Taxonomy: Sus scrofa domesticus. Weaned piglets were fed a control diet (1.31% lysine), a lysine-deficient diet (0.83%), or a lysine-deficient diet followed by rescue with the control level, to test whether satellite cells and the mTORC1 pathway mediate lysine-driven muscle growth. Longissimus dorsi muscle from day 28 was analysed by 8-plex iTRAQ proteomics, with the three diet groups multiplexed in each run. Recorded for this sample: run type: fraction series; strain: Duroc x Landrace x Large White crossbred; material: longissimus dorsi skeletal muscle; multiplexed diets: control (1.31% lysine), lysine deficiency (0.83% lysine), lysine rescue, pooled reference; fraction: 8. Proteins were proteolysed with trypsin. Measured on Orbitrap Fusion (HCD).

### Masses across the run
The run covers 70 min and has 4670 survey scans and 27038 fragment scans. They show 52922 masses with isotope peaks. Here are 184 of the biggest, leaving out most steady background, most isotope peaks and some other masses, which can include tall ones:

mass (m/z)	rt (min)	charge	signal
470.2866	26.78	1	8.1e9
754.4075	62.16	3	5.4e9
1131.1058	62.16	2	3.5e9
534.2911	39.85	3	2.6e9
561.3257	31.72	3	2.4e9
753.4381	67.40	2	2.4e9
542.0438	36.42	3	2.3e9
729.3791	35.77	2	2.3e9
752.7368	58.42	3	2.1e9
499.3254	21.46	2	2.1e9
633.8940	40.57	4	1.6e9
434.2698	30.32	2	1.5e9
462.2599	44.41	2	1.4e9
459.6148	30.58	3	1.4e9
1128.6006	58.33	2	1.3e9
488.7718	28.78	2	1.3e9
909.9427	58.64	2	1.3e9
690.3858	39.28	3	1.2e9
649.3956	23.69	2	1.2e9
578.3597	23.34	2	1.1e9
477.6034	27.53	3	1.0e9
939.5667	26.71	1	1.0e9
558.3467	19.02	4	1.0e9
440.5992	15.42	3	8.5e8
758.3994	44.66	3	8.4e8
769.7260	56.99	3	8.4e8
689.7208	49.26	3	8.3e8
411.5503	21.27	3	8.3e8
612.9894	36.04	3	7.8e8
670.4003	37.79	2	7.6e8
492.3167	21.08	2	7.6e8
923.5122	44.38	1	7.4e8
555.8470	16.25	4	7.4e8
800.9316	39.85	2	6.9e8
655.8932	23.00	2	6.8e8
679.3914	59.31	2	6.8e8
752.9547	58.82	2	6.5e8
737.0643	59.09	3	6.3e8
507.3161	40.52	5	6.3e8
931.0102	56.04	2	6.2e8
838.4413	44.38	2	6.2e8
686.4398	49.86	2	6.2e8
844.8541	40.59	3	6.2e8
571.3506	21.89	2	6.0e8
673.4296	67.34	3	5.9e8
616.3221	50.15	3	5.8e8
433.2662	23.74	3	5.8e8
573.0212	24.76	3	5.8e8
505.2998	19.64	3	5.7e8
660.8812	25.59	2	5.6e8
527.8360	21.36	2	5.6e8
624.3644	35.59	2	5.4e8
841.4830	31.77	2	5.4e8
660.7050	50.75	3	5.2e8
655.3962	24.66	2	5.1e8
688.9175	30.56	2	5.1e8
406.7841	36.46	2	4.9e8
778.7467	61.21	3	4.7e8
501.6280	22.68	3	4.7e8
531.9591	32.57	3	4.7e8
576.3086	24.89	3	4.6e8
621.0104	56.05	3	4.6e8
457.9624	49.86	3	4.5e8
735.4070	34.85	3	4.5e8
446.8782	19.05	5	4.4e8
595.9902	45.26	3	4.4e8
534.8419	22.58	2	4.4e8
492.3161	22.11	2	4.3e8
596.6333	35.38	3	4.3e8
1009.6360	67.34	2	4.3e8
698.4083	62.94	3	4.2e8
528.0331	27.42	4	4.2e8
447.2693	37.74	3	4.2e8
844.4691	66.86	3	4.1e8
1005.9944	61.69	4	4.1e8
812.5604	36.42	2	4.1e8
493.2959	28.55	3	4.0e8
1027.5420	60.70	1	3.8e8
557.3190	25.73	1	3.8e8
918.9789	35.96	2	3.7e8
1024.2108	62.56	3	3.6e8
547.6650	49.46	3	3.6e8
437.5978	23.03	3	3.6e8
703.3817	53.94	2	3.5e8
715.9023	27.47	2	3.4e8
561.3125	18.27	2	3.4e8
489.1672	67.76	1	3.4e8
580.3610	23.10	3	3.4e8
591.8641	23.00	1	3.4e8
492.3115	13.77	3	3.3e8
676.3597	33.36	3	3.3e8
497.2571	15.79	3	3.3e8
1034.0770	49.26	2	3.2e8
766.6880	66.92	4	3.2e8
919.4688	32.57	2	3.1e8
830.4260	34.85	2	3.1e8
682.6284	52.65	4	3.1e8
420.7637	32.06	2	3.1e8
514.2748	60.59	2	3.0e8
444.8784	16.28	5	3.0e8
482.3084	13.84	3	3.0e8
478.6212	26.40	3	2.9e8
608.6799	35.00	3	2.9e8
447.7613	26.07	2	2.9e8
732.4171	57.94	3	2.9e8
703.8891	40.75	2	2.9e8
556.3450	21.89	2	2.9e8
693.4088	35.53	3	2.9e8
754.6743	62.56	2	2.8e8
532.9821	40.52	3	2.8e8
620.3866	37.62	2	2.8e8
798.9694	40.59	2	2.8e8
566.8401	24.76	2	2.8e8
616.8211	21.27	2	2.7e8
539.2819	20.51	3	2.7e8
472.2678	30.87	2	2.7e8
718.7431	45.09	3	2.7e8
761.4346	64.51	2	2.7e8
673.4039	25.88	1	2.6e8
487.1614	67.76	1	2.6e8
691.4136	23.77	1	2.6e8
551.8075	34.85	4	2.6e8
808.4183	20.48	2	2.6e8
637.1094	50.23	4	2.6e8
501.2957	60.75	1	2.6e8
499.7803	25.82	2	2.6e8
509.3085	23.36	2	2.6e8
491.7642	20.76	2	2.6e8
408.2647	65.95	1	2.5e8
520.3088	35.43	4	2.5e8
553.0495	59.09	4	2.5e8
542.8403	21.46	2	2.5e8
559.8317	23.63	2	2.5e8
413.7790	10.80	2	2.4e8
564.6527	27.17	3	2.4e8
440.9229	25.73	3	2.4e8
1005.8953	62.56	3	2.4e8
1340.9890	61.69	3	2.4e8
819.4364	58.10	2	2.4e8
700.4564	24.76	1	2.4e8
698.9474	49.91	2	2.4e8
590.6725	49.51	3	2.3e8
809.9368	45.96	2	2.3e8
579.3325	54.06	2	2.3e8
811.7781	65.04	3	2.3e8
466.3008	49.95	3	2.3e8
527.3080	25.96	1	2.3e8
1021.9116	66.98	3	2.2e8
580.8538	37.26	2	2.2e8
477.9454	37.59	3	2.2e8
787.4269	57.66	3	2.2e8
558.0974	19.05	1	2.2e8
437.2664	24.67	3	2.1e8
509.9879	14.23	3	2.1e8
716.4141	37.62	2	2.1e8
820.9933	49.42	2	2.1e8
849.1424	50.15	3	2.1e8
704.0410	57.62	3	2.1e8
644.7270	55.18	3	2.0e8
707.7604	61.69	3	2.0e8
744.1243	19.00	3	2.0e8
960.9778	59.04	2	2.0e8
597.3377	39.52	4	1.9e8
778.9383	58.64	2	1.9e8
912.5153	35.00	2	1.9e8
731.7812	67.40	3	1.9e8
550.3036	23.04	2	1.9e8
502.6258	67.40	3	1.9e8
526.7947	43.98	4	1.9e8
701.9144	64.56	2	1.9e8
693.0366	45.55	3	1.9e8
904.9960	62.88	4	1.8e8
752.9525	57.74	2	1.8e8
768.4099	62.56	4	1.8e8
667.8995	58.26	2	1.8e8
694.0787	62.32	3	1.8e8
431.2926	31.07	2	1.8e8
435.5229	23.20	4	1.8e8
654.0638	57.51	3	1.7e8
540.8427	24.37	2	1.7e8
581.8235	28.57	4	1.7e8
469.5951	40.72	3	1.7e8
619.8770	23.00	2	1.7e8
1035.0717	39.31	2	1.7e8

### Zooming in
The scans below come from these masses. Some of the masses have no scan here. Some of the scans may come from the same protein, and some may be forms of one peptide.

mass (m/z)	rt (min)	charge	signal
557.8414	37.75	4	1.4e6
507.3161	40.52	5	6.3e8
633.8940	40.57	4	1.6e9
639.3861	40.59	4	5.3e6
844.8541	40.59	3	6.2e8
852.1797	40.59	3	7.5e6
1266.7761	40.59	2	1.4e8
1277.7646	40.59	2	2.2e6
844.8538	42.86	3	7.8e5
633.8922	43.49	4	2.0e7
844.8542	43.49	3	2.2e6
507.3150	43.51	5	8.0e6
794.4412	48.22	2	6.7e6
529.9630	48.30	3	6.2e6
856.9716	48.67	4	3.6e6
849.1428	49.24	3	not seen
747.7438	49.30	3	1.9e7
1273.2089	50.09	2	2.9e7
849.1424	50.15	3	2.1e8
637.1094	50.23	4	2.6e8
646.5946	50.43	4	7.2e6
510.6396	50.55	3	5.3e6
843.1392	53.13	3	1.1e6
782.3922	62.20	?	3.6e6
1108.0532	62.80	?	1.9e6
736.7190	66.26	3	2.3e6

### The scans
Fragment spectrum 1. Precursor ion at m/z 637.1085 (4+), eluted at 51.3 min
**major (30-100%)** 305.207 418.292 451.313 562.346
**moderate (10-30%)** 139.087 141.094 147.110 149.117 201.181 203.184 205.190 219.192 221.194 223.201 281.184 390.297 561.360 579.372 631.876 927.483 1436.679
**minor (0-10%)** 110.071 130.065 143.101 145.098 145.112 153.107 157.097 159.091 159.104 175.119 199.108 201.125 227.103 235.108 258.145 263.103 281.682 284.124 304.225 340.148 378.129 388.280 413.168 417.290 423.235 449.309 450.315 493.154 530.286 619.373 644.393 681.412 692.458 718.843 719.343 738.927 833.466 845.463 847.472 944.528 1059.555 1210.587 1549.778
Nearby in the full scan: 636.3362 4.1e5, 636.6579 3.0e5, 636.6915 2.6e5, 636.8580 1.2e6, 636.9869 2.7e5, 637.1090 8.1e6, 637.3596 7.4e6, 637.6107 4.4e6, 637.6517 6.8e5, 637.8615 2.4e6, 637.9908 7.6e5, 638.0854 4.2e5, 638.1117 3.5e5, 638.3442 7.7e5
Potential peptides:
1) [+304.2054]-IPEGEK[+304.2054]VDFDDIQK[+304.2054] | near certain
Fragment annotation: 281.682 y2-NH3++, 378.129 int DFD, 390.297 a1, 418.292 b1, 451.313 y1, 493.154 int DFDD, 561.360 y2-H2O, 562.346 y2-NH3, 579.372 y2, 631.876 b6++, 644.393 b3, 681.412 b7++, 692.458 y3, 738.927 b8++, 845.463 int PEGEK[+304.2054], 927.483 b11++, 944.528 int PEGEK[+304.2054]V

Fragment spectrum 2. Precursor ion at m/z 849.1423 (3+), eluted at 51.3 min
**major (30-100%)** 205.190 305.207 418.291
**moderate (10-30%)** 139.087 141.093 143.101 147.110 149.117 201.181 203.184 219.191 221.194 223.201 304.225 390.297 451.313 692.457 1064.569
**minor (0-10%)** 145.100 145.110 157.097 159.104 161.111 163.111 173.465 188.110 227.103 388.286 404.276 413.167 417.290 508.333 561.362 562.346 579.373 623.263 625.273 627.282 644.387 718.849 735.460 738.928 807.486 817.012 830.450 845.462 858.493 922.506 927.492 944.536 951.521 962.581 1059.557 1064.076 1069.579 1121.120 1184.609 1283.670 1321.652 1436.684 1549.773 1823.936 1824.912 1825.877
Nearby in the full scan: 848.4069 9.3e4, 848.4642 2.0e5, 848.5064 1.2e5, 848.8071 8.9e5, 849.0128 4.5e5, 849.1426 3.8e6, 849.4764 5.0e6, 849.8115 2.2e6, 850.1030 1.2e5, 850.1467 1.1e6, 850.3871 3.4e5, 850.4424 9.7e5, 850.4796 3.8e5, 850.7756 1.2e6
The same neutral mass as scan 1, at another charge and at about the same time. Shared peaks include scan 1's b1, b3, b8++, b11++, y1, y2 and y3.
Potential peptides:
1) [+304.2054]-IPEGEK[+304.2054]VDFDDIQK[+304.2054] | near certain
Fragment annotation: 390.297 a1, 413.167 int PEGE, 418.291 b1, 451.313 y1, 561.362 y2-H2O, 562.346 y2-NH3, 579.373 y2, 644.387 b3, 692.457 y3, 738.928 b8++, 807.486 y4, 830.450 b5, 845.462 int PEGEK[+304.2054], 858.493 y9++, 922.506 y5, 927.492 b11++, 944.536 int PEGEK[+304.2054]V, 951.521 y11++, 1064.569 y13++, 1069.579 y6, 1184.609 y7, 1283.670 y8

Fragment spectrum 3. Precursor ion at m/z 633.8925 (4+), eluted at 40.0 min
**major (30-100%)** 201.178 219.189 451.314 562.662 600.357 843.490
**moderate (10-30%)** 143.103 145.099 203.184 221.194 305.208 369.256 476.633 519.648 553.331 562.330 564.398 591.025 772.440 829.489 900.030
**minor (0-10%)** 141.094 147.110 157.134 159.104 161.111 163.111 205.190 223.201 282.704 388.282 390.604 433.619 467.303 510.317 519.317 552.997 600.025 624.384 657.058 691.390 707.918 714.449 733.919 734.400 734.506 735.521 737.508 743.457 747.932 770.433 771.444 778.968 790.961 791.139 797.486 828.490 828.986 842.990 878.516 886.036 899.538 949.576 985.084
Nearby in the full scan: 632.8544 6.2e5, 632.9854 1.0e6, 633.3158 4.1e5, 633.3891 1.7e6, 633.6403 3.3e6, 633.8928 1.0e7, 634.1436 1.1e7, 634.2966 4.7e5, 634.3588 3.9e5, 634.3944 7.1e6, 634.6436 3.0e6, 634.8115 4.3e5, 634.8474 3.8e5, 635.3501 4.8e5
Potential peptides:
1) [+304.2054]-K[+304.2054]K[+304.2054]EEEELVALK[+304.2054] | near certain
Fragment annotation: 282.704 y2++, 305.208 intact tag, 369.256 b1++, 390.604 b2+++, 433.619 b3+++, 451.314 y1, 476.633 b4+++, 519.648 b5+++, 562.662 b6+++, 564.398 y2, 600.357 b7+++, 657.058 b9+++, 691.390 int K[+304.2054]EE, 714.449 b4++, 734.506 y4, 737.508 b1, 778.968 b5++, 843.490 b6++, 900.030 b7++, 985.084 b9++

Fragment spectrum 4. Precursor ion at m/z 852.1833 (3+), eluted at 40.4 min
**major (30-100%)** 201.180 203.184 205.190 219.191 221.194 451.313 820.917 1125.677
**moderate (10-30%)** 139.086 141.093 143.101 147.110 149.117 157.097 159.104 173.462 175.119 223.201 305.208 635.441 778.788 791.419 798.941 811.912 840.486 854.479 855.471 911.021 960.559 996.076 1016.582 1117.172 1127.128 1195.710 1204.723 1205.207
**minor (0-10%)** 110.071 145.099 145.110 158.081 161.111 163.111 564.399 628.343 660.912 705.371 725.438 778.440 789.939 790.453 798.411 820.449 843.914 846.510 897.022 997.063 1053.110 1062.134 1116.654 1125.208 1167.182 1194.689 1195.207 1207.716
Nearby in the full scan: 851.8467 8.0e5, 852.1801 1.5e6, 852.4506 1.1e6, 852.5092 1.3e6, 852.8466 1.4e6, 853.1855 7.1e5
Compared with scan 3, this peptide measures about 21.99 Da heavier. Recurring here: that scan's y1 and y2. Moved by the same mass, divided by the ion's charge: that scan's b4++ to 725.438, b6++ to 854.479, b7++ to 911.021, b9++ to 996.076.
Potential peptides:
1) [+304.2054]-K[+304.2054]K[+304.2054]EEEELVALK[+304.2054] with a sodium ion in place of a proton (+21.982 Da); the site is not settled | very likely
Fragment annotation: 305.208 intact tag, 451.313 y1, 564.399 y2, 635.441 y3, 660.912 b3++, 725.438 b4++, 846.510 parent-NH3+++, 854.479 b6++, 911.021 b7++, 960.559 b8++, 996.076 b9++

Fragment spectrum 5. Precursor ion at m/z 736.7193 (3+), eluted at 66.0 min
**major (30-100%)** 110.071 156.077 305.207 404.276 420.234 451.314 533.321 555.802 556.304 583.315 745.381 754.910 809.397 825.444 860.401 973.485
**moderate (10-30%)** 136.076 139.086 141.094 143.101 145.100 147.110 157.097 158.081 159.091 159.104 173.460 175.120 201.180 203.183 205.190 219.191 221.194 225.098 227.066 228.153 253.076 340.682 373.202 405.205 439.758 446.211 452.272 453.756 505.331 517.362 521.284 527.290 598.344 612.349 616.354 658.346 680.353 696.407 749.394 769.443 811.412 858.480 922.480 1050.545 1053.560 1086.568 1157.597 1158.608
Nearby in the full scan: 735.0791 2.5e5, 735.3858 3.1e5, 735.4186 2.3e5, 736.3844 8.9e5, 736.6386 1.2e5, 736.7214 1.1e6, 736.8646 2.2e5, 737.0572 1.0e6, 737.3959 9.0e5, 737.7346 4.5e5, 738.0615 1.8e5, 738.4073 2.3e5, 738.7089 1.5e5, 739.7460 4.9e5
Potential peptides:
1) [+304.2054]-DLM[+15.9949]ELQALIDSHFEAR | very likely
Fragment annotation: 110.071 imm. H, 175.120 y1, 420.234 b1, 505.331 a2, 533.321 b2, 616.354 b3-CH4SO, 680.353 b3, 809.397 b4, 858.480 b5-CH4SO, 922.480 b5, 973.485 b14-NH3++, 1050.545 b6, 1158.608 y10

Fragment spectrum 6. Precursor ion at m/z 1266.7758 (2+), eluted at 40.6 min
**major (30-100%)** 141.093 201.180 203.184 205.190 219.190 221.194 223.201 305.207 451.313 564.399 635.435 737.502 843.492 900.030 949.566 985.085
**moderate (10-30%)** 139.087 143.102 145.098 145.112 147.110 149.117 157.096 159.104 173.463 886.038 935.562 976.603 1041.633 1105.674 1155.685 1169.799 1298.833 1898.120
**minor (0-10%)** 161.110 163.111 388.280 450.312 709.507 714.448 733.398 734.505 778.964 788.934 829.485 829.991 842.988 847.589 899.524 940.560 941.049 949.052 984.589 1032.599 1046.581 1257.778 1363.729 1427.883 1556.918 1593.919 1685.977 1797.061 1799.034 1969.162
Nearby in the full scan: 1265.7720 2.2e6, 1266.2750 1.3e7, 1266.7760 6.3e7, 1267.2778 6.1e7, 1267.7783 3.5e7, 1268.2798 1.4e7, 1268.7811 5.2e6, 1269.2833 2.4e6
The same neutral mass as scan 3, at another charge. Shared peaks include scan 3's b1, b5++, b6++, b7++, b9++, y1, y2 and y4.
Potential peptides:
1) [+304.2054]-K[+304.2054]K[+304.2054]EEEELVALK[+304.2054] | near certain
Fragment annotation: 451.313 y1, 564.399 y2, 635.435 y3, 709.507 a1, 734.505 y4, 737.502 b1, 778.964 b5++, 843.492 b6++, 847.589 y5, 900.030 b7++, 940.560 b8-H2O++, 941.049 b8-NH3++, 949.566 b8++, 985.085 b9++, 1041.633 b10++, 1105.674 y7, 1169.799 b2, 1257.778 parent-H2O++, 1298.833 b3, 1363.729 y9, 1427.883 b4, 1556.918 b5, 1685.977 b6, 1799.034 b7, 1898.120 b8, 1969.162 b9

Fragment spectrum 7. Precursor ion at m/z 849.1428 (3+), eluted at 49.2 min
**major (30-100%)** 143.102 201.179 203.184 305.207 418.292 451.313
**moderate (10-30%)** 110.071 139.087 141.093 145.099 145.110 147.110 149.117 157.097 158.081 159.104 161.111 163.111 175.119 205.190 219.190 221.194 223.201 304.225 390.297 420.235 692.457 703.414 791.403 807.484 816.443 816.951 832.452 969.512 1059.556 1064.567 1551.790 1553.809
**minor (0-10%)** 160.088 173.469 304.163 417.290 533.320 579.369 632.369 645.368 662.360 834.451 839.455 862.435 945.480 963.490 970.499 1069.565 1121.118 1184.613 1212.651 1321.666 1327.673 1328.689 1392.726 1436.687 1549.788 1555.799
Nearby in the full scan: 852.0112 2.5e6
Same precursor as scan 2, but 2 min earlier. Recurring here: that scan's b1, y1, y2, y3, y4, y6, y7 and y13++.
Potential peptides:
1) [+304.2054]-IPEGEK[+304.2054]VDFDDIQK[+304.2054] | near certain
Fragment annotation: 390.297 a1, 418.292 b1, 451.313 y1, 579.369 y2, 692.457 y3, 807.484 y4, 1064.567 y13++, 1069.565 y6, 1184.613 y7

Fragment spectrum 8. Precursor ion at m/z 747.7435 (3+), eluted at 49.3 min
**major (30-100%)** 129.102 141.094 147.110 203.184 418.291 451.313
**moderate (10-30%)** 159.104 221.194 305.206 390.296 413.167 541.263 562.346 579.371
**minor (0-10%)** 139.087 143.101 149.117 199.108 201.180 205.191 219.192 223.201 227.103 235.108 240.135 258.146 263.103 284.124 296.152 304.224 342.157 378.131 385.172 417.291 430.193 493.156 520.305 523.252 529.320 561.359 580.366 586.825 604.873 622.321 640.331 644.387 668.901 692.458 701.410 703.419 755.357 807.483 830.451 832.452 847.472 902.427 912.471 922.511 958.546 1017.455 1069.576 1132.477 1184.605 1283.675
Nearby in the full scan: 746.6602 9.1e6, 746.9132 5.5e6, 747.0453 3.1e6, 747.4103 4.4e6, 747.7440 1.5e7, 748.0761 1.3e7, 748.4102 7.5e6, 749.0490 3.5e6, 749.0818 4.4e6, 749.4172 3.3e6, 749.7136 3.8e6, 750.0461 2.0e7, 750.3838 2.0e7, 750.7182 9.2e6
Compared with scan 1, the neutral mass is about 304.20 Da lighter. Shared peaks include that scan's y1, y2 and y3. Moved by the same mass, divided by the ion's charge: that scan's b8++ to 586.825.
Potential peptides:
1) IPEGEK[+304.2054]VDFDDIQK[+304.2054] | near certain
Fragment annotation: 451.313 y1, 520.305 b7-H2O++, 562.346 y2-NH3, 579.371 y2, 586.825 b8++, 692.458 y3, 807.483 y4, 922.511 y5, 958.546 b6, 1069.576 y6, 1184.605 y7, 1283.675 y8

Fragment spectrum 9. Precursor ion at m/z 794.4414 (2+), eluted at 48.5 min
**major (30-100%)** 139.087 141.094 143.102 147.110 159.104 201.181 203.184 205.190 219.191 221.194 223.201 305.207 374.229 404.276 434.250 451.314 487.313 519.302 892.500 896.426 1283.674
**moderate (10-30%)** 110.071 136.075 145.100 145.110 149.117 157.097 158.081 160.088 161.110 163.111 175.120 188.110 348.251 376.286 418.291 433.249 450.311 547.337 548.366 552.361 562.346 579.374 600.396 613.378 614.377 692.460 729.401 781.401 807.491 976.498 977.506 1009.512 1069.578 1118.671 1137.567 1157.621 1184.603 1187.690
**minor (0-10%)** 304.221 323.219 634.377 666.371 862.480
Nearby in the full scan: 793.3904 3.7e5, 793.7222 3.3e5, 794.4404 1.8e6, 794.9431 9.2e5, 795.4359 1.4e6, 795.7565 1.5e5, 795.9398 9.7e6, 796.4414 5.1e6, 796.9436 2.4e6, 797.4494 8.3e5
Compared with scan 8, this peptide measures about 653.34 Da lighter. Recurring here: scan 8's y1, y2, y3, y4, y6 and y7.
Potential peptides:
1) [+304.2054]-VDFDDIQK[+304.2054] | near certain
Fragment annotation: 376.286 a1, 404.276 b1, 451.314 y1, 519.302 b2, 562.346 y2-NH3, 579.374 y2, 666.371 b3, 692.460 y3, 781.401 b4, 807.491 y4, 896.426 b5, 1009.512 b6, 1069.578 y6, 1137.567 b7, 1184.603 y7

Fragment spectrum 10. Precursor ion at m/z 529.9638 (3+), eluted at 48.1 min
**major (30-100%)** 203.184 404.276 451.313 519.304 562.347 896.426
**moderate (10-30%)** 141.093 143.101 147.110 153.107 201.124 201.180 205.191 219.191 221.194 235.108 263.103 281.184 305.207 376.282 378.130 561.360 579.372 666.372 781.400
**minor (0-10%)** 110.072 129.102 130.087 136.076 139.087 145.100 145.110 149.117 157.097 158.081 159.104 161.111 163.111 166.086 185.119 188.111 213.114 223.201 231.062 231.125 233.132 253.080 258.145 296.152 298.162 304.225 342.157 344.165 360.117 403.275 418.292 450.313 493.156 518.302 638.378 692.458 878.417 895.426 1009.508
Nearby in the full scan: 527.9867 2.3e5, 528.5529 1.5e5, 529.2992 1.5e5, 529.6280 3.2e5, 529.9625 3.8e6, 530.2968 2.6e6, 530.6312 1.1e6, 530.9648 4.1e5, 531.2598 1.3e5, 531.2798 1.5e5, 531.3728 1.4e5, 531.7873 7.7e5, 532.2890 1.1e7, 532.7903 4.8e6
Same neutral mass as scan 9, at another charge and at about the same time. Shared peaks include that scan's b2, b3, b4, b5, b6, y1, y2 and y3.
Potential peptides:
1) [+304.2054]-VDFDDIQK[+304.2054] | near certain
Fragment annotation: 235.108 int DF-CO, 263.103 int DF, 376.282 a1, 378.130 int DFD, 404.276 b1, 451.313 y1, 493.156 int DFDD, 519.304 b2, 561.360 y2-H2O, 562.347 y2-NH3, 579.372 y2, 638.378 a3, 666.372 b3, 692.458 y3, 781.400 b4, 878.417 b5-H2O, 896.426 b5, 1009.508 b6

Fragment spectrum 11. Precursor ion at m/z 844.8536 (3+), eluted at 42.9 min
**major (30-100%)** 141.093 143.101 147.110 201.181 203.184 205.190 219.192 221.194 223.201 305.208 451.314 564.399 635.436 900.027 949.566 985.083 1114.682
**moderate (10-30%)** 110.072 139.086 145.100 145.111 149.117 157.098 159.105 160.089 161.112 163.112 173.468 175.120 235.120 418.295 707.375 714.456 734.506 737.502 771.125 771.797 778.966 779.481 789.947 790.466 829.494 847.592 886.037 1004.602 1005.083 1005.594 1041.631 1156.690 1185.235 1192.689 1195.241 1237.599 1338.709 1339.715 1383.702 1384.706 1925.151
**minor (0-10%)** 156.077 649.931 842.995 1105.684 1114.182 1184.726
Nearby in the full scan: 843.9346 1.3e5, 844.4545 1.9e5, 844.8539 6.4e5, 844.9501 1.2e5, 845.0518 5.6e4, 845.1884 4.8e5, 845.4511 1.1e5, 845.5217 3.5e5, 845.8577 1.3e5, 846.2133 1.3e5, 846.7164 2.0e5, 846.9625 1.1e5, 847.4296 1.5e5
Same neutral mass as scan 3, in a different charge state, but 3 min later. Recurring here: scan 3's b1, b4++, b5++, b7++, b9++, y1, y2 and y4.
Potential peptides:
1) [+304.2054]-K[+304.2054]K[+304.2054]EEEELVALK[+304.2054] | near certain
Fragment annotation: 305.208 intact tag, 451.314 y1, 564.399 y2, 635.436 y3, 649.931 b3++, 714.456 b4++, 734.506 y4, 737.502 b1, 778.966 b5++, 847.592 y5, 900.027 b7++, 949.566 b8++, 985.083 b9++, 1041.631 b10++, 1105.684 y7

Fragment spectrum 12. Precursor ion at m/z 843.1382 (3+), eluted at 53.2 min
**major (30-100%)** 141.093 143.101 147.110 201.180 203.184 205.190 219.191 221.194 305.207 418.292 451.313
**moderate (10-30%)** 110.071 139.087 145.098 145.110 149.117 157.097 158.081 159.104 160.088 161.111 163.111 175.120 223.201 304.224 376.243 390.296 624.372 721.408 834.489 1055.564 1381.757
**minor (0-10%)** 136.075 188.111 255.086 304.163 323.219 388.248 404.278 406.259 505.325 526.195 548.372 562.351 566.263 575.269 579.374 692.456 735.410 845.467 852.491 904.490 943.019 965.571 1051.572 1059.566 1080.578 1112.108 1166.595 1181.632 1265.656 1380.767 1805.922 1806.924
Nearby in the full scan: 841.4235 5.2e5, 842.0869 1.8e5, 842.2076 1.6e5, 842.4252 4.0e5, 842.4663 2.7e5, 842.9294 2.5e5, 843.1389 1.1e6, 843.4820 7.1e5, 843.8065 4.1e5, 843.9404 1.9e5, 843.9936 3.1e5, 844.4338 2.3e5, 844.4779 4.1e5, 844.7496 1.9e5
Potential peptides:
1) [+304.2054]-IPEGEK[+304.2054]VDFD[-18.0106]DIQK[+304.2054] | toss-up
2) [+304.2054]-IPEGEK[+304.2054]VDFDD[-18.0106]IQK[+304.2054] | toss-up
Fragment annotation (first sequence): 390.296 a1, 418.292 b1, 451.313 y1, 562.351 y2-NH3, 579.374 y2, 692.456 y3, 845.467 int PEGEK[+304.2054], 904.490 y5, 1051.572 y6, 1055.564 y13++, 1166.595 y7, 1265.656 y8

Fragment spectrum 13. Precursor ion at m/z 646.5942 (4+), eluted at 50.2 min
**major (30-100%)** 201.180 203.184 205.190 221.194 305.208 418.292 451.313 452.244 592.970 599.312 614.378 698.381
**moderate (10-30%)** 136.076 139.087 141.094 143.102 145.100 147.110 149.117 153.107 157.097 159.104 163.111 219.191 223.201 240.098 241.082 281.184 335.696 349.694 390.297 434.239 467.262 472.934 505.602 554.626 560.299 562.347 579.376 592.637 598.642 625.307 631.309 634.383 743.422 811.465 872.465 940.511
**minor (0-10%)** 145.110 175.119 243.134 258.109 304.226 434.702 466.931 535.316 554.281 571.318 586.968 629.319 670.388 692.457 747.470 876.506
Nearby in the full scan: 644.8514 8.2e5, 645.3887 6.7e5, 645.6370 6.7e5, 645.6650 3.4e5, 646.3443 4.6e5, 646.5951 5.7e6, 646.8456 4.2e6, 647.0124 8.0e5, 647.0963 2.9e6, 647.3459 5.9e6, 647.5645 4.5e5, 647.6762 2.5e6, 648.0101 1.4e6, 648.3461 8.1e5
Potential peptides:
1) [+304.2054]-IPEGEK[+304.2054]VDFDDIQK[+304.2054] with a calcium ion in place of two protons (+37.947 Da) (unlocalised) | toss-up
Fragment annotation: 390.297 a1, 418.292 b1, 451.313 y1, 562.347 y2-NH3, 579.376 y2, 692.457 y3

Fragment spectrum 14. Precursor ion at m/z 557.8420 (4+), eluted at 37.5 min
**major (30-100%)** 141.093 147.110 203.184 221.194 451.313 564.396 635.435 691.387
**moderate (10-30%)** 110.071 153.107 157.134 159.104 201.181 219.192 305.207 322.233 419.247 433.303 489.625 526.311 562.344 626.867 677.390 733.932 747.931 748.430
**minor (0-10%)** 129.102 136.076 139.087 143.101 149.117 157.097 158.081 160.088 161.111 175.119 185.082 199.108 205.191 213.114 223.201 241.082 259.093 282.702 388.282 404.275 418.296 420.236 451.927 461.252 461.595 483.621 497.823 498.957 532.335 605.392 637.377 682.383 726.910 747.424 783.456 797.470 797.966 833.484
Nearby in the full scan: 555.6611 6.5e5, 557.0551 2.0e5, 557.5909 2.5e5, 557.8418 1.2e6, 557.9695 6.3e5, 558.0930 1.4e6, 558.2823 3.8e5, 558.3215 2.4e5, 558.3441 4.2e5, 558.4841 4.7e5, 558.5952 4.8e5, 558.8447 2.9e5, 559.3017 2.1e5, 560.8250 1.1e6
Compared with scan 6, this peptide measures about 304.20 Da lighter. Shared peaks include that scan's y1, y2 and y3. Moved by the same mass, divided by the ion's charge: scan 6's b1 to 433.303, b5++ to 626.867, b6++ to 691.387, b7++ to 747.931, b8++ to 797.470.
Potential peptides:
1) [+304.2054]-KK[+304.2054]EEEELVALK[+304.2054] | very likely
2) K[+304.2054]K[+304.2054]EEEELVALK[+304.2054] | long shot
Fragment annotation (first sequence): 282.702 y2++, 433.303 b1, 451.313 y1, 461.252 b6+++, 497.823 b3++, 498.957 b7+++, 562.344 b4++, 564.396 y2, 626.867 b5++, 635.435 y3, 682.383 y9++, 691.387 b6++, 747.931 b7++, 748.430 b7++ isotope, 797.470 b8++, 797.966 b8++ isotope

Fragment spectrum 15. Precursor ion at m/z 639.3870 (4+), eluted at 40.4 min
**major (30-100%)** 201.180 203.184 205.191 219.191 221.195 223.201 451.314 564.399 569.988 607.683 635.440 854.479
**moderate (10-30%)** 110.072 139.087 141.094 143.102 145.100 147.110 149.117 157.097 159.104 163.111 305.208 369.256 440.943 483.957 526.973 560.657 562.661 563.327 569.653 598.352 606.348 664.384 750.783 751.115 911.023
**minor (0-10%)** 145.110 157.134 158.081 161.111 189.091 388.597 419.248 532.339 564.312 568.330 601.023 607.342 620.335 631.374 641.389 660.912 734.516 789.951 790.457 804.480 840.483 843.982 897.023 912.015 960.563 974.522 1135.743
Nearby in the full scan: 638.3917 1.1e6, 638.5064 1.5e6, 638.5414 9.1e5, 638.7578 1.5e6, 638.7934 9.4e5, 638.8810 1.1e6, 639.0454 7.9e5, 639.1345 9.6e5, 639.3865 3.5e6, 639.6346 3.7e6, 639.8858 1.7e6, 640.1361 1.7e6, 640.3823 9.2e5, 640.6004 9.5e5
Same neutral mass as scan 4, in a different charge state and at about the same time. Recurring here: that scan's b3++, b6++, b7++, b8++, y1, y2 and y3.
Potential peptides:
1) [+304.2054]-K[+304.2054]K[+304.2054]EEEELVALK[+304.2054], carrying a sodium ion in place of a proton (+21.982 Da) at an undetermined site | very likely
Fragment annotation: 305.208 intact tag, 369.256 b1++, 440.943 b3+++, 451.314 y1, 483.957 b4+++, 526.973 b5+++, 564.399 y2, 569.988 b6+++, 607.683 b7+++, 635.440 y3, 660.912 b3++, 664.384 b9+++, 734.516 y4, 789.951 b5++, 790.457 b5++ isotope, 854.479 b6++, 911.023 b7++, 960.563 b8++

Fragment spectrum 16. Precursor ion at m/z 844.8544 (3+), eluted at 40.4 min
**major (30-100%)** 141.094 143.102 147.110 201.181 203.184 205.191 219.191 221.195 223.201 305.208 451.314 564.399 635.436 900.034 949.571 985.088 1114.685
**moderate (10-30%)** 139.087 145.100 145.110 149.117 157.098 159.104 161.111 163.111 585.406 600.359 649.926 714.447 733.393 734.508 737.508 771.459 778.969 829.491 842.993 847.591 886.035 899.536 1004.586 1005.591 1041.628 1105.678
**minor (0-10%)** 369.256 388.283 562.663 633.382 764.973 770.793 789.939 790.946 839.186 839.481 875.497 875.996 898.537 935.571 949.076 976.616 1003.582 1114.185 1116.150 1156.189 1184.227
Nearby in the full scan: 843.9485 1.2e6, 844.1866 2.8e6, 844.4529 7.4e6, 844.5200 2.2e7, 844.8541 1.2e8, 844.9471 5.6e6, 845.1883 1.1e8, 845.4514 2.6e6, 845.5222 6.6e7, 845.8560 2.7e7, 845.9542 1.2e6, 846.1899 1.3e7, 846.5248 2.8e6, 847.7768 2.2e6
The same neutral mass as scan 3, in a different charge state and at about the same time. Recurring here: scan 3's b1++, b4++, b5++, b7++, b9++, y1, y2 and y4.
Potential peptides:
1) [+304.2054]-K[+304.2054]K[+304.2054]EEEELVALK[+304.2054] | near certain
Fragment annotation: 369.256 b1++, 451.314 y1, 564.399 y2, 585.406 b2++, 635.436 y3, 649.926 b3++, 714.447 b4++, 734.508 y4, 737.508 b1, 778.969 b5++, 839.186 parent-NH3+++, 847.591 y5, 898.537 y10++, 900.034 b7++, 949.571 b8++, 976.616 y6, 985.088 b9++, 1041.628 b10++, 1105.678 y7

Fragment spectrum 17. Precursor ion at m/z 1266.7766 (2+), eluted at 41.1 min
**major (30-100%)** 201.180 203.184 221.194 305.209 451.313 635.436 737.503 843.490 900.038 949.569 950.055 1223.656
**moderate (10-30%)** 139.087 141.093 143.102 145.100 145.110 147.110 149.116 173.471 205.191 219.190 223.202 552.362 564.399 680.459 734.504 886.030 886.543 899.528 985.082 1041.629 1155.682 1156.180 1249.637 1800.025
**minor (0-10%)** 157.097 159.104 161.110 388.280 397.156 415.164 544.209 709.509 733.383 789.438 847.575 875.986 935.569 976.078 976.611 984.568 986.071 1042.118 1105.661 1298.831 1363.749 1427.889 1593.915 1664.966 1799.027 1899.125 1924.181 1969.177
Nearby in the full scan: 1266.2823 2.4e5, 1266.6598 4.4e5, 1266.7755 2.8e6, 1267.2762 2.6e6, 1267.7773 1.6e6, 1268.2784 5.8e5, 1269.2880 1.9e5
The same neutral mass as scan 11, in a different charge state, but 2 min earlier. The peaks in common include scan 11's b9++, b10++, y1, y2, y3, y4, y5 and y7.
Potential peptides:
1) [+304.2054]-K[+304.2054]K[+304.2054]EEEELVALK[+304.2054] | near certain
Fragment annotation: 305.209 intact tag, 451.313 y1, 564.399 y2, 635.436 y3, 709.509 a1, 734.504 y4, 737.503 b1, 843.490 b6++, 847.575 y5, 900.038 b7++, 949.569 b8++, 976.078 b9-H2O++, 976.611 y6, 985.082 b9++, 1041.629 b10++, 1105.661 y7, 1298.831 b3, 1363.749 y9, 1427.889 b4, 1799.027 b7, 1800.025 b7 isotope, 1969.177 b9

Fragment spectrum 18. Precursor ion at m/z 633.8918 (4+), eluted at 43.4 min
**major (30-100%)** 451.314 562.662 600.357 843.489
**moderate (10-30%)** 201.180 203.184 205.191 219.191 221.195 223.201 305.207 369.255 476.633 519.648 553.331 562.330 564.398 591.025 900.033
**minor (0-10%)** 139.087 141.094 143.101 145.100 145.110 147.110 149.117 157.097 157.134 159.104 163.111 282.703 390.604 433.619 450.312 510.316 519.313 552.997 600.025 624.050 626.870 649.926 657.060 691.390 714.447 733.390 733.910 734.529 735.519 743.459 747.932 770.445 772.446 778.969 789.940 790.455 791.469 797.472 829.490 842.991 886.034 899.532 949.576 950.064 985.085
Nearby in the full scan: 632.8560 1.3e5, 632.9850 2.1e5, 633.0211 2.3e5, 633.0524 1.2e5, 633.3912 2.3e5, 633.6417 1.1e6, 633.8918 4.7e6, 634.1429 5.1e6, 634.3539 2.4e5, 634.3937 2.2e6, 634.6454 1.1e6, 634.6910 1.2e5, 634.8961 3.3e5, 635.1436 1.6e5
The same neutral mass as scan 17, in a different charge state, but 2 min later. The peaks in common include scan 17's b6++, b7++, b8++, b9++, y1 and y2.
Potential peptides:
1) [+304.2054]-K[+304.2054]K[+304.2054]EEEELVALK[+304.2054] | near certain
Fragment annotation: 282.703 y2++, 369.255 b1++, 390.604 b2+++, 433.619 b3+++, 451.314 y1, 476.633 b4+++, 519.648 b5+++, 553.331 y7++, 562.662 b6+++, 564.398 y2, 600.357 b7+++, 649.926 b3++, 657.060 b9+++, 691.390 int K[+304.2054]EE, 714.447 b4++, 778.969 b5++, 843.489 b6++, 900.033 b7++, 949.576 b8++, 985.085 b9++

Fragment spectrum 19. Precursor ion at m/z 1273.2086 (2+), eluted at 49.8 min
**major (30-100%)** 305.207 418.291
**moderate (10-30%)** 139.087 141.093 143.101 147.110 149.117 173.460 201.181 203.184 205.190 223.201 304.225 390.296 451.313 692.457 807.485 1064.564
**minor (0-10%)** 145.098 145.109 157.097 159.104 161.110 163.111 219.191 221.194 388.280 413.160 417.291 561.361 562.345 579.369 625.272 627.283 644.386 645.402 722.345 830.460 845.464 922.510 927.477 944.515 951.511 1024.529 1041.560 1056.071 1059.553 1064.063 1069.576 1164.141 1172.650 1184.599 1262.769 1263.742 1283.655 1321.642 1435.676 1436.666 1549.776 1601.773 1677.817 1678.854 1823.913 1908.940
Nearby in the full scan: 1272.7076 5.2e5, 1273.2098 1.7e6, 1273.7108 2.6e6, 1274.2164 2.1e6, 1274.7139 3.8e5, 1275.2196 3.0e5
The same neutral mass as scan 1, at another charge. Recurring here: scan 1's b1, b3, b11++, y1, y2 and y3.
Potential peptides:
1) [+304.2054]-IPEGEK[+304.2054]VDFDDIQK[+304.2054] | near certain
Fragment annotation: 390.296 a1, 413.160 int PEGE, 418.291 b1, 451.313 y1, 561.361 y2-H2O, 562.345 y2-NH3, 579.369 y2, 644.386 b3, 692.457 y3, 807.485 y4, 830.460 b5, 845.464 int PEGEK[+304.2054], 922.510 y5, 927.477 b11++, 951.511 y11++, 1056.071 y13-NH3++, 1064.564 y13++, 1069.576 y6, 1184.599 y7, 1262.769 b6, 1283.655 y8

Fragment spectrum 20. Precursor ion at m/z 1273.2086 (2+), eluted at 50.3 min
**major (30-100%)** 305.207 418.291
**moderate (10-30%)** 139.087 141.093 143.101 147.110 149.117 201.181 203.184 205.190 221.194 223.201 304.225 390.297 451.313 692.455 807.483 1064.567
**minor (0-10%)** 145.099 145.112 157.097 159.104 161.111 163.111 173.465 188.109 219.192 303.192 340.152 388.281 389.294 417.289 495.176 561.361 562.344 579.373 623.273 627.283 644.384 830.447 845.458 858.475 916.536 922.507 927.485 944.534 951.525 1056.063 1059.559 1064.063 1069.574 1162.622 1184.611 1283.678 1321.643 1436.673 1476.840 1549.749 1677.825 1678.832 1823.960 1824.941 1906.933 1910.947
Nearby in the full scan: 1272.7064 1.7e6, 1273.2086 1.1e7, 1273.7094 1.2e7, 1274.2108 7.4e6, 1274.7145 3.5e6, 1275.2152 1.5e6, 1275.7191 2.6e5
Same precursor as scan 19 and at about the same time. The peaks in common include that scan's y3, y4, y5, y6, y7, y8, y11++ and y13++.
Potential peptides:
1) [+304.2054]-IPEGEK[+304.2054]VDFDDIQK[+304.2054] | near certain
Fragment annotation: 390.297 a1, 418.291 b1, 451.313 y1, 561.361 y2-H2O, 562.344 y2-NH3, 579.373 y2, 644.384 b3, 692.455 y3, 807.483 y4, 830.447 b5, 845.458 int PEGEK[+304.2054], 858.475 y9++, 922.507 y5, 927.485 b11++, 944.534 int PEGEK[+304.2054]V, 951.525 y11++, 1056.063 y13-NH3++, 1064.567 y13++, 1069.574 y6, 1184.611 y7, 1283.678 y8, 1476.840 b8

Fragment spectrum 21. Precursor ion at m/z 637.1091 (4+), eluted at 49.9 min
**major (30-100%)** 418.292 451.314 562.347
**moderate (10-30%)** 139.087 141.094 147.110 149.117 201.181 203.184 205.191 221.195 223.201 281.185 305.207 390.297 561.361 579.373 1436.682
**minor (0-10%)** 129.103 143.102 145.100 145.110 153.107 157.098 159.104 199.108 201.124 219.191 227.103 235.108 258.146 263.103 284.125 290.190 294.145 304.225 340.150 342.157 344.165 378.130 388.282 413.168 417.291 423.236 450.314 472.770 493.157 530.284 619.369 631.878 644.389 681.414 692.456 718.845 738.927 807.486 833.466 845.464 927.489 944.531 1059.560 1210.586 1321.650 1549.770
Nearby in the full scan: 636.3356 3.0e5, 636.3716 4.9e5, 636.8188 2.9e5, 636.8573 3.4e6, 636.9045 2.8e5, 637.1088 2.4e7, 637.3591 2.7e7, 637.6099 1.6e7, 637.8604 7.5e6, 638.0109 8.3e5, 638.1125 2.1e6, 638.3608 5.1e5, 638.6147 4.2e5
Same neutral mass as scan 7, in a different charge state. Shared peaks include scan 7's b1, y1, y2, y3 and y4.
Potential peptides:
1) [+304.2054]-IPEGEK[+304.2054]VDFDDIQK[+304.2054] | near certain
Fragment annotation: 284.125 int PEG, 290.190 y2++, 378.130 int DFD, 390.297 a1, 413.168 int PEGE, 418.292 b1, 451.314 y1, 493.157 int DFDD, 561.361 y2-H2O, 562.347 y2-NH3, 579.373 y2, 619.369 int GEK[+304.2054], 631.878 b6++, 644.389 b3, 681.414 b7++, 692.456 y3, 738.927 b8++, 807.486 y4, 845.464 int PEGEK[+304.2054], 927.489 b11++, 944.531 int PEGEK[+304.2054]V

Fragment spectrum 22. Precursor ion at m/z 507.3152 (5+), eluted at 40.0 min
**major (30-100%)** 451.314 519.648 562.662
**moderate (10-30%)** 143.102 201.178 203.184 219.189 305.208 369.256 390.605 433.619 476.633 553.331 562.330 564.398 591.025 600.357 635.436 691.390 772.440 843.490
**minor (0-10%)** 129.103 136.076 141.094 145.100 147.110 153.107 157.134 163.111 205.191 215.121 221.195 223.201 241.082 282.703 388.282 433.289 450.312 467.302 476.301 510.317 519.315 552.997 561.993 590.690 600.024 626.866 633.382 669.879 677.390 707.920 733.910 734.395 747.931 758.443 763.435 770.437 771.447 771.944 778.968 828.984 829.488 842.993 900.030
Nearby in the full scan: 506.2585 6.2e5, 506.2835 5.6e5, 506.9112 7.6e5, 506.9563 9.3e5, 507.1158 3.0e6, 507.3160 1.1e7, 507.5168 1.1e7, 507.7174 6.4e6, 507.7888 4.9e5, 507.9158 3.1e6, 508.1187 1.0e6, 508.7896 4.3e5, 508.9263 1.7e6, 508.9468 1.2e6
Same neutral mass as scan 11, at another charge, but 3 min earlier. Recurring here: that scan's b5++, b7++, y1, y2 and y3.
Potential peptides:
1) [+304.2054]-K[+304.2054]K[+304.2054]EEEELVALK[+304.2054] | near certain
Fragment annotation: 282.703 y2++, 305.208 intact tag, 369.256 b1++, 390.605 b2+++, 433.619 b3+++, 451.314 y1, 476.633 b4+++, 519.648 b5+++, 562.662 b6+++, 564.398 y2, 600.357 b7+++, 633.382 b8+++, 635.436 y3, 691.390 int K[+304.2054]EE, 778.968 b5++, 843.490 b6++, 900.030 b7++

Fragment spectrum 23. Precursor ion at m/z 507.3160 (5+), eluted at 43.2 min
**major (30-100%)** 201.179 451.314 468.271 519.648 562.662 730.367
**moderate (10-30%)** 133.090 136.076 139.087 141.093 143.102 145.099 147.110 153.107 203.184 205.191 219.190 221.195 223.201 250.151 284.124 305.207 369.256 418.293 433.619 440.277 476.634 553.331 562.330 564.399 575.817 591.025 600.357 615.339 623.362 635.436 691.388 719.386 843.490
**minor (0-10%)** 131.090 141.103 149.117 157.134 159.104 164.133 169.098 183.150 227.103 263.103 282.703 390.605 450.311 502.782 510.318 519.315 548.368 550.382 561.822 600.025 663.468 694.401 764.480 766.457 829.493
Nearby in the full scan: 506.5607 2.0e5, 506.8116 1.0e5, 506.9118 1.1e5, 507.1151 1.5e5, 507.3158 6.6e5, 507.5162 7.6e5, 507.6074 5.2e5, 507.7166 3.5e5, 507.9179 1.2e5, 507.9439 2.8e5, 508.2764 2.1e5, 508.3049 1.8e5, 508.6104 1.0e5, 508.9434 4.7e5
The same neutral mass as scan 16, at another charge, but 3 min later. Shared peaks include scan 16's b1++, y1, y2 and y3.
Potential peptides:
1) [+304.2054]-K[+304.2054]K[+304.2054]EEEELVALK[+304.2054] | near certain
Fragment annotation: 282.703 y2++, 369.256 b1++, 390.605 b2+++, 433.619 b3+++, 451.314 y1, 476.634 b4+++, 519.648 b5+++, 562.662 b6+++, 564.399 y2, 600.357 b7+++, 635.436 y3, 691.388 int K[+304.2054]EE, 843.490 b6++

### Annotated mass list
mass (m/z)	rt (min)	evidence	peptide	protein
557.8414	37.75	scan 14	[+304.2054]-KK[+304.2054]EEEELVALK[+304.2054] (site uncertain)	TNNT3 (or a close relative)
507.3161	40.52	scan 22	[+304.2054]-K[+304.2054]K[+304.2054]EEEELVALK[+304.2054]	TNNT3 (or a close relative)
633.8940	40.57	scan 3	[+304.2054]-K[+304.2054]K[+304.2054]EEEELVALK[+304.2054]	TNNT3 (or a close relative)
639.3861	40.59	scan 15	[+304.2054]-K[+304.2054]K[+304.2054]EEEELVALK[+304.2054] and a sodium ion in place of a proton (+21.982 Da), position not fixed by the fragments	TNNT3 (or a close relative)
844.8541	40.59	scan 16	[+304.2054]-K[+304.2054]K[+304.2054]EEEELVALK[+304.2054]	TNNT3 (or a close relative)
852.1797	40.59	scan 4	[+304.2054]-K[+304.2054]K[+304.2054]EEEELVALK[+304.2054], carrying a sodium ion in place of a proton (+21.982 Da) at an undetermined site	TNNT3 (or a close relative)
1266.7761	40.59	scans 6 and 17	[+304.2054]-K[+304.2054]K[+304.2054]EEEELVALK[+304.2054]	TNNT3 (or a close relative)
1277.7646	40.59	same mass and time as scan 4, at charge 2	[+304.2054]-K[+304.2054]K[+304.2054]EEEELVALK[+304.2054] and a sodium ion in place of a proton (+21.982 Da), position not fixed by the fragments	TNNT3 (or a close relative)
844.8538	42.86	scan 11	[+304.2054]-K[+304.2054]K[+304.2054]EEEELVALK[+304.2054]	TNNT3 (or a close relative)
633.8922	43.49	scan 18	[+304.2054]-K[+304.2054]K[+304.2054]EEEELVALK[+304.2054]	TNNT3 (or a close relative)
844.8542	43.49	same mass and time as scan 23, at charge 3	[+304.2054]-K[+304.2054]K[+304.2054]EEEELVALK[+304.2054]	TNNT3 (or a close relative)
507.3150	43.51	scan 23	[+304.2054]-K[+304.2054]K[+304.2054]EEEELVALK[+304.2054]	TNNT3 (or a close relative)
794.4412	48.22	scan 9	[+304.2054]-VDFDDIQK[+304.2054]	TNNT3
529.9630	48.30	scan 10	[+304.2054]-VDFDDIQK[+304.2054]	TNNT3
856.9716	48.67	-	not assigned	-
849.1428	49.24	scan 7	[+304.2054]-IPEGEK[+304.2054]VDFDDIQK[+304.2054]	TNNT3
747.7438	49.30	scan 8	IPEGEK[+304.2054]VDFDDIQK[+304.2054]	TNNT3
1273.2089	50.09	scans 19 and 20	[+304.2054]-IPEGEK[+304.2054]VDFDDIQK[+304.2054]	TNNT3
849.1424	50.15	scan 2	[+304.2054]-IPEGEK[+304.2054]VDFDDIQK[+304.2054]	TNNT3
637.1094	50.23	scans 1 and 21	[+304.2054]-IPEGEK[+304.2054]VDFDDIQK[+304.2054]	TNNT3
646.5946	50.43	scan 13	[+304.2054]-IPEGEK[+304.2054]VDFDDIQK[+304.2054] + a calcium ion in place of two protons (+37.947 Da) (site open) (only a guess)	TNNT3, if the peptide is right
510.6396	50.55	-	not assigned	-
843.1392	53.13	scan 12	[+304.2054]-IPEGEK[+304.2054]VDFD[-18.0106]DIQK[+304.2054] (site uncertain)	TNNT3
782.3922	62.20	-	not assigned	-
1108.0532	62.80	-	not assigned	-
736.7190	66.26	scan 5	[+304.2054]-DLM[+15.9949]ELQALIDSHFEAR	TNNT3

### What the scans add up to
- Scans 1, 2, 3, 4, 5, 6, 7, 8, 9, 10, 11, 12, 14, 15, 16, 17, 18, 19, 20, 21, 22 and 23: 4 peptides of Troponin T, fast skeletal muscle (TNNT3, Q75NG9). These scans cover residues 61-74 and 80-106 of its 271 residues. 1 of the peptides could also come from a close relative. Scan 13 may belong here too.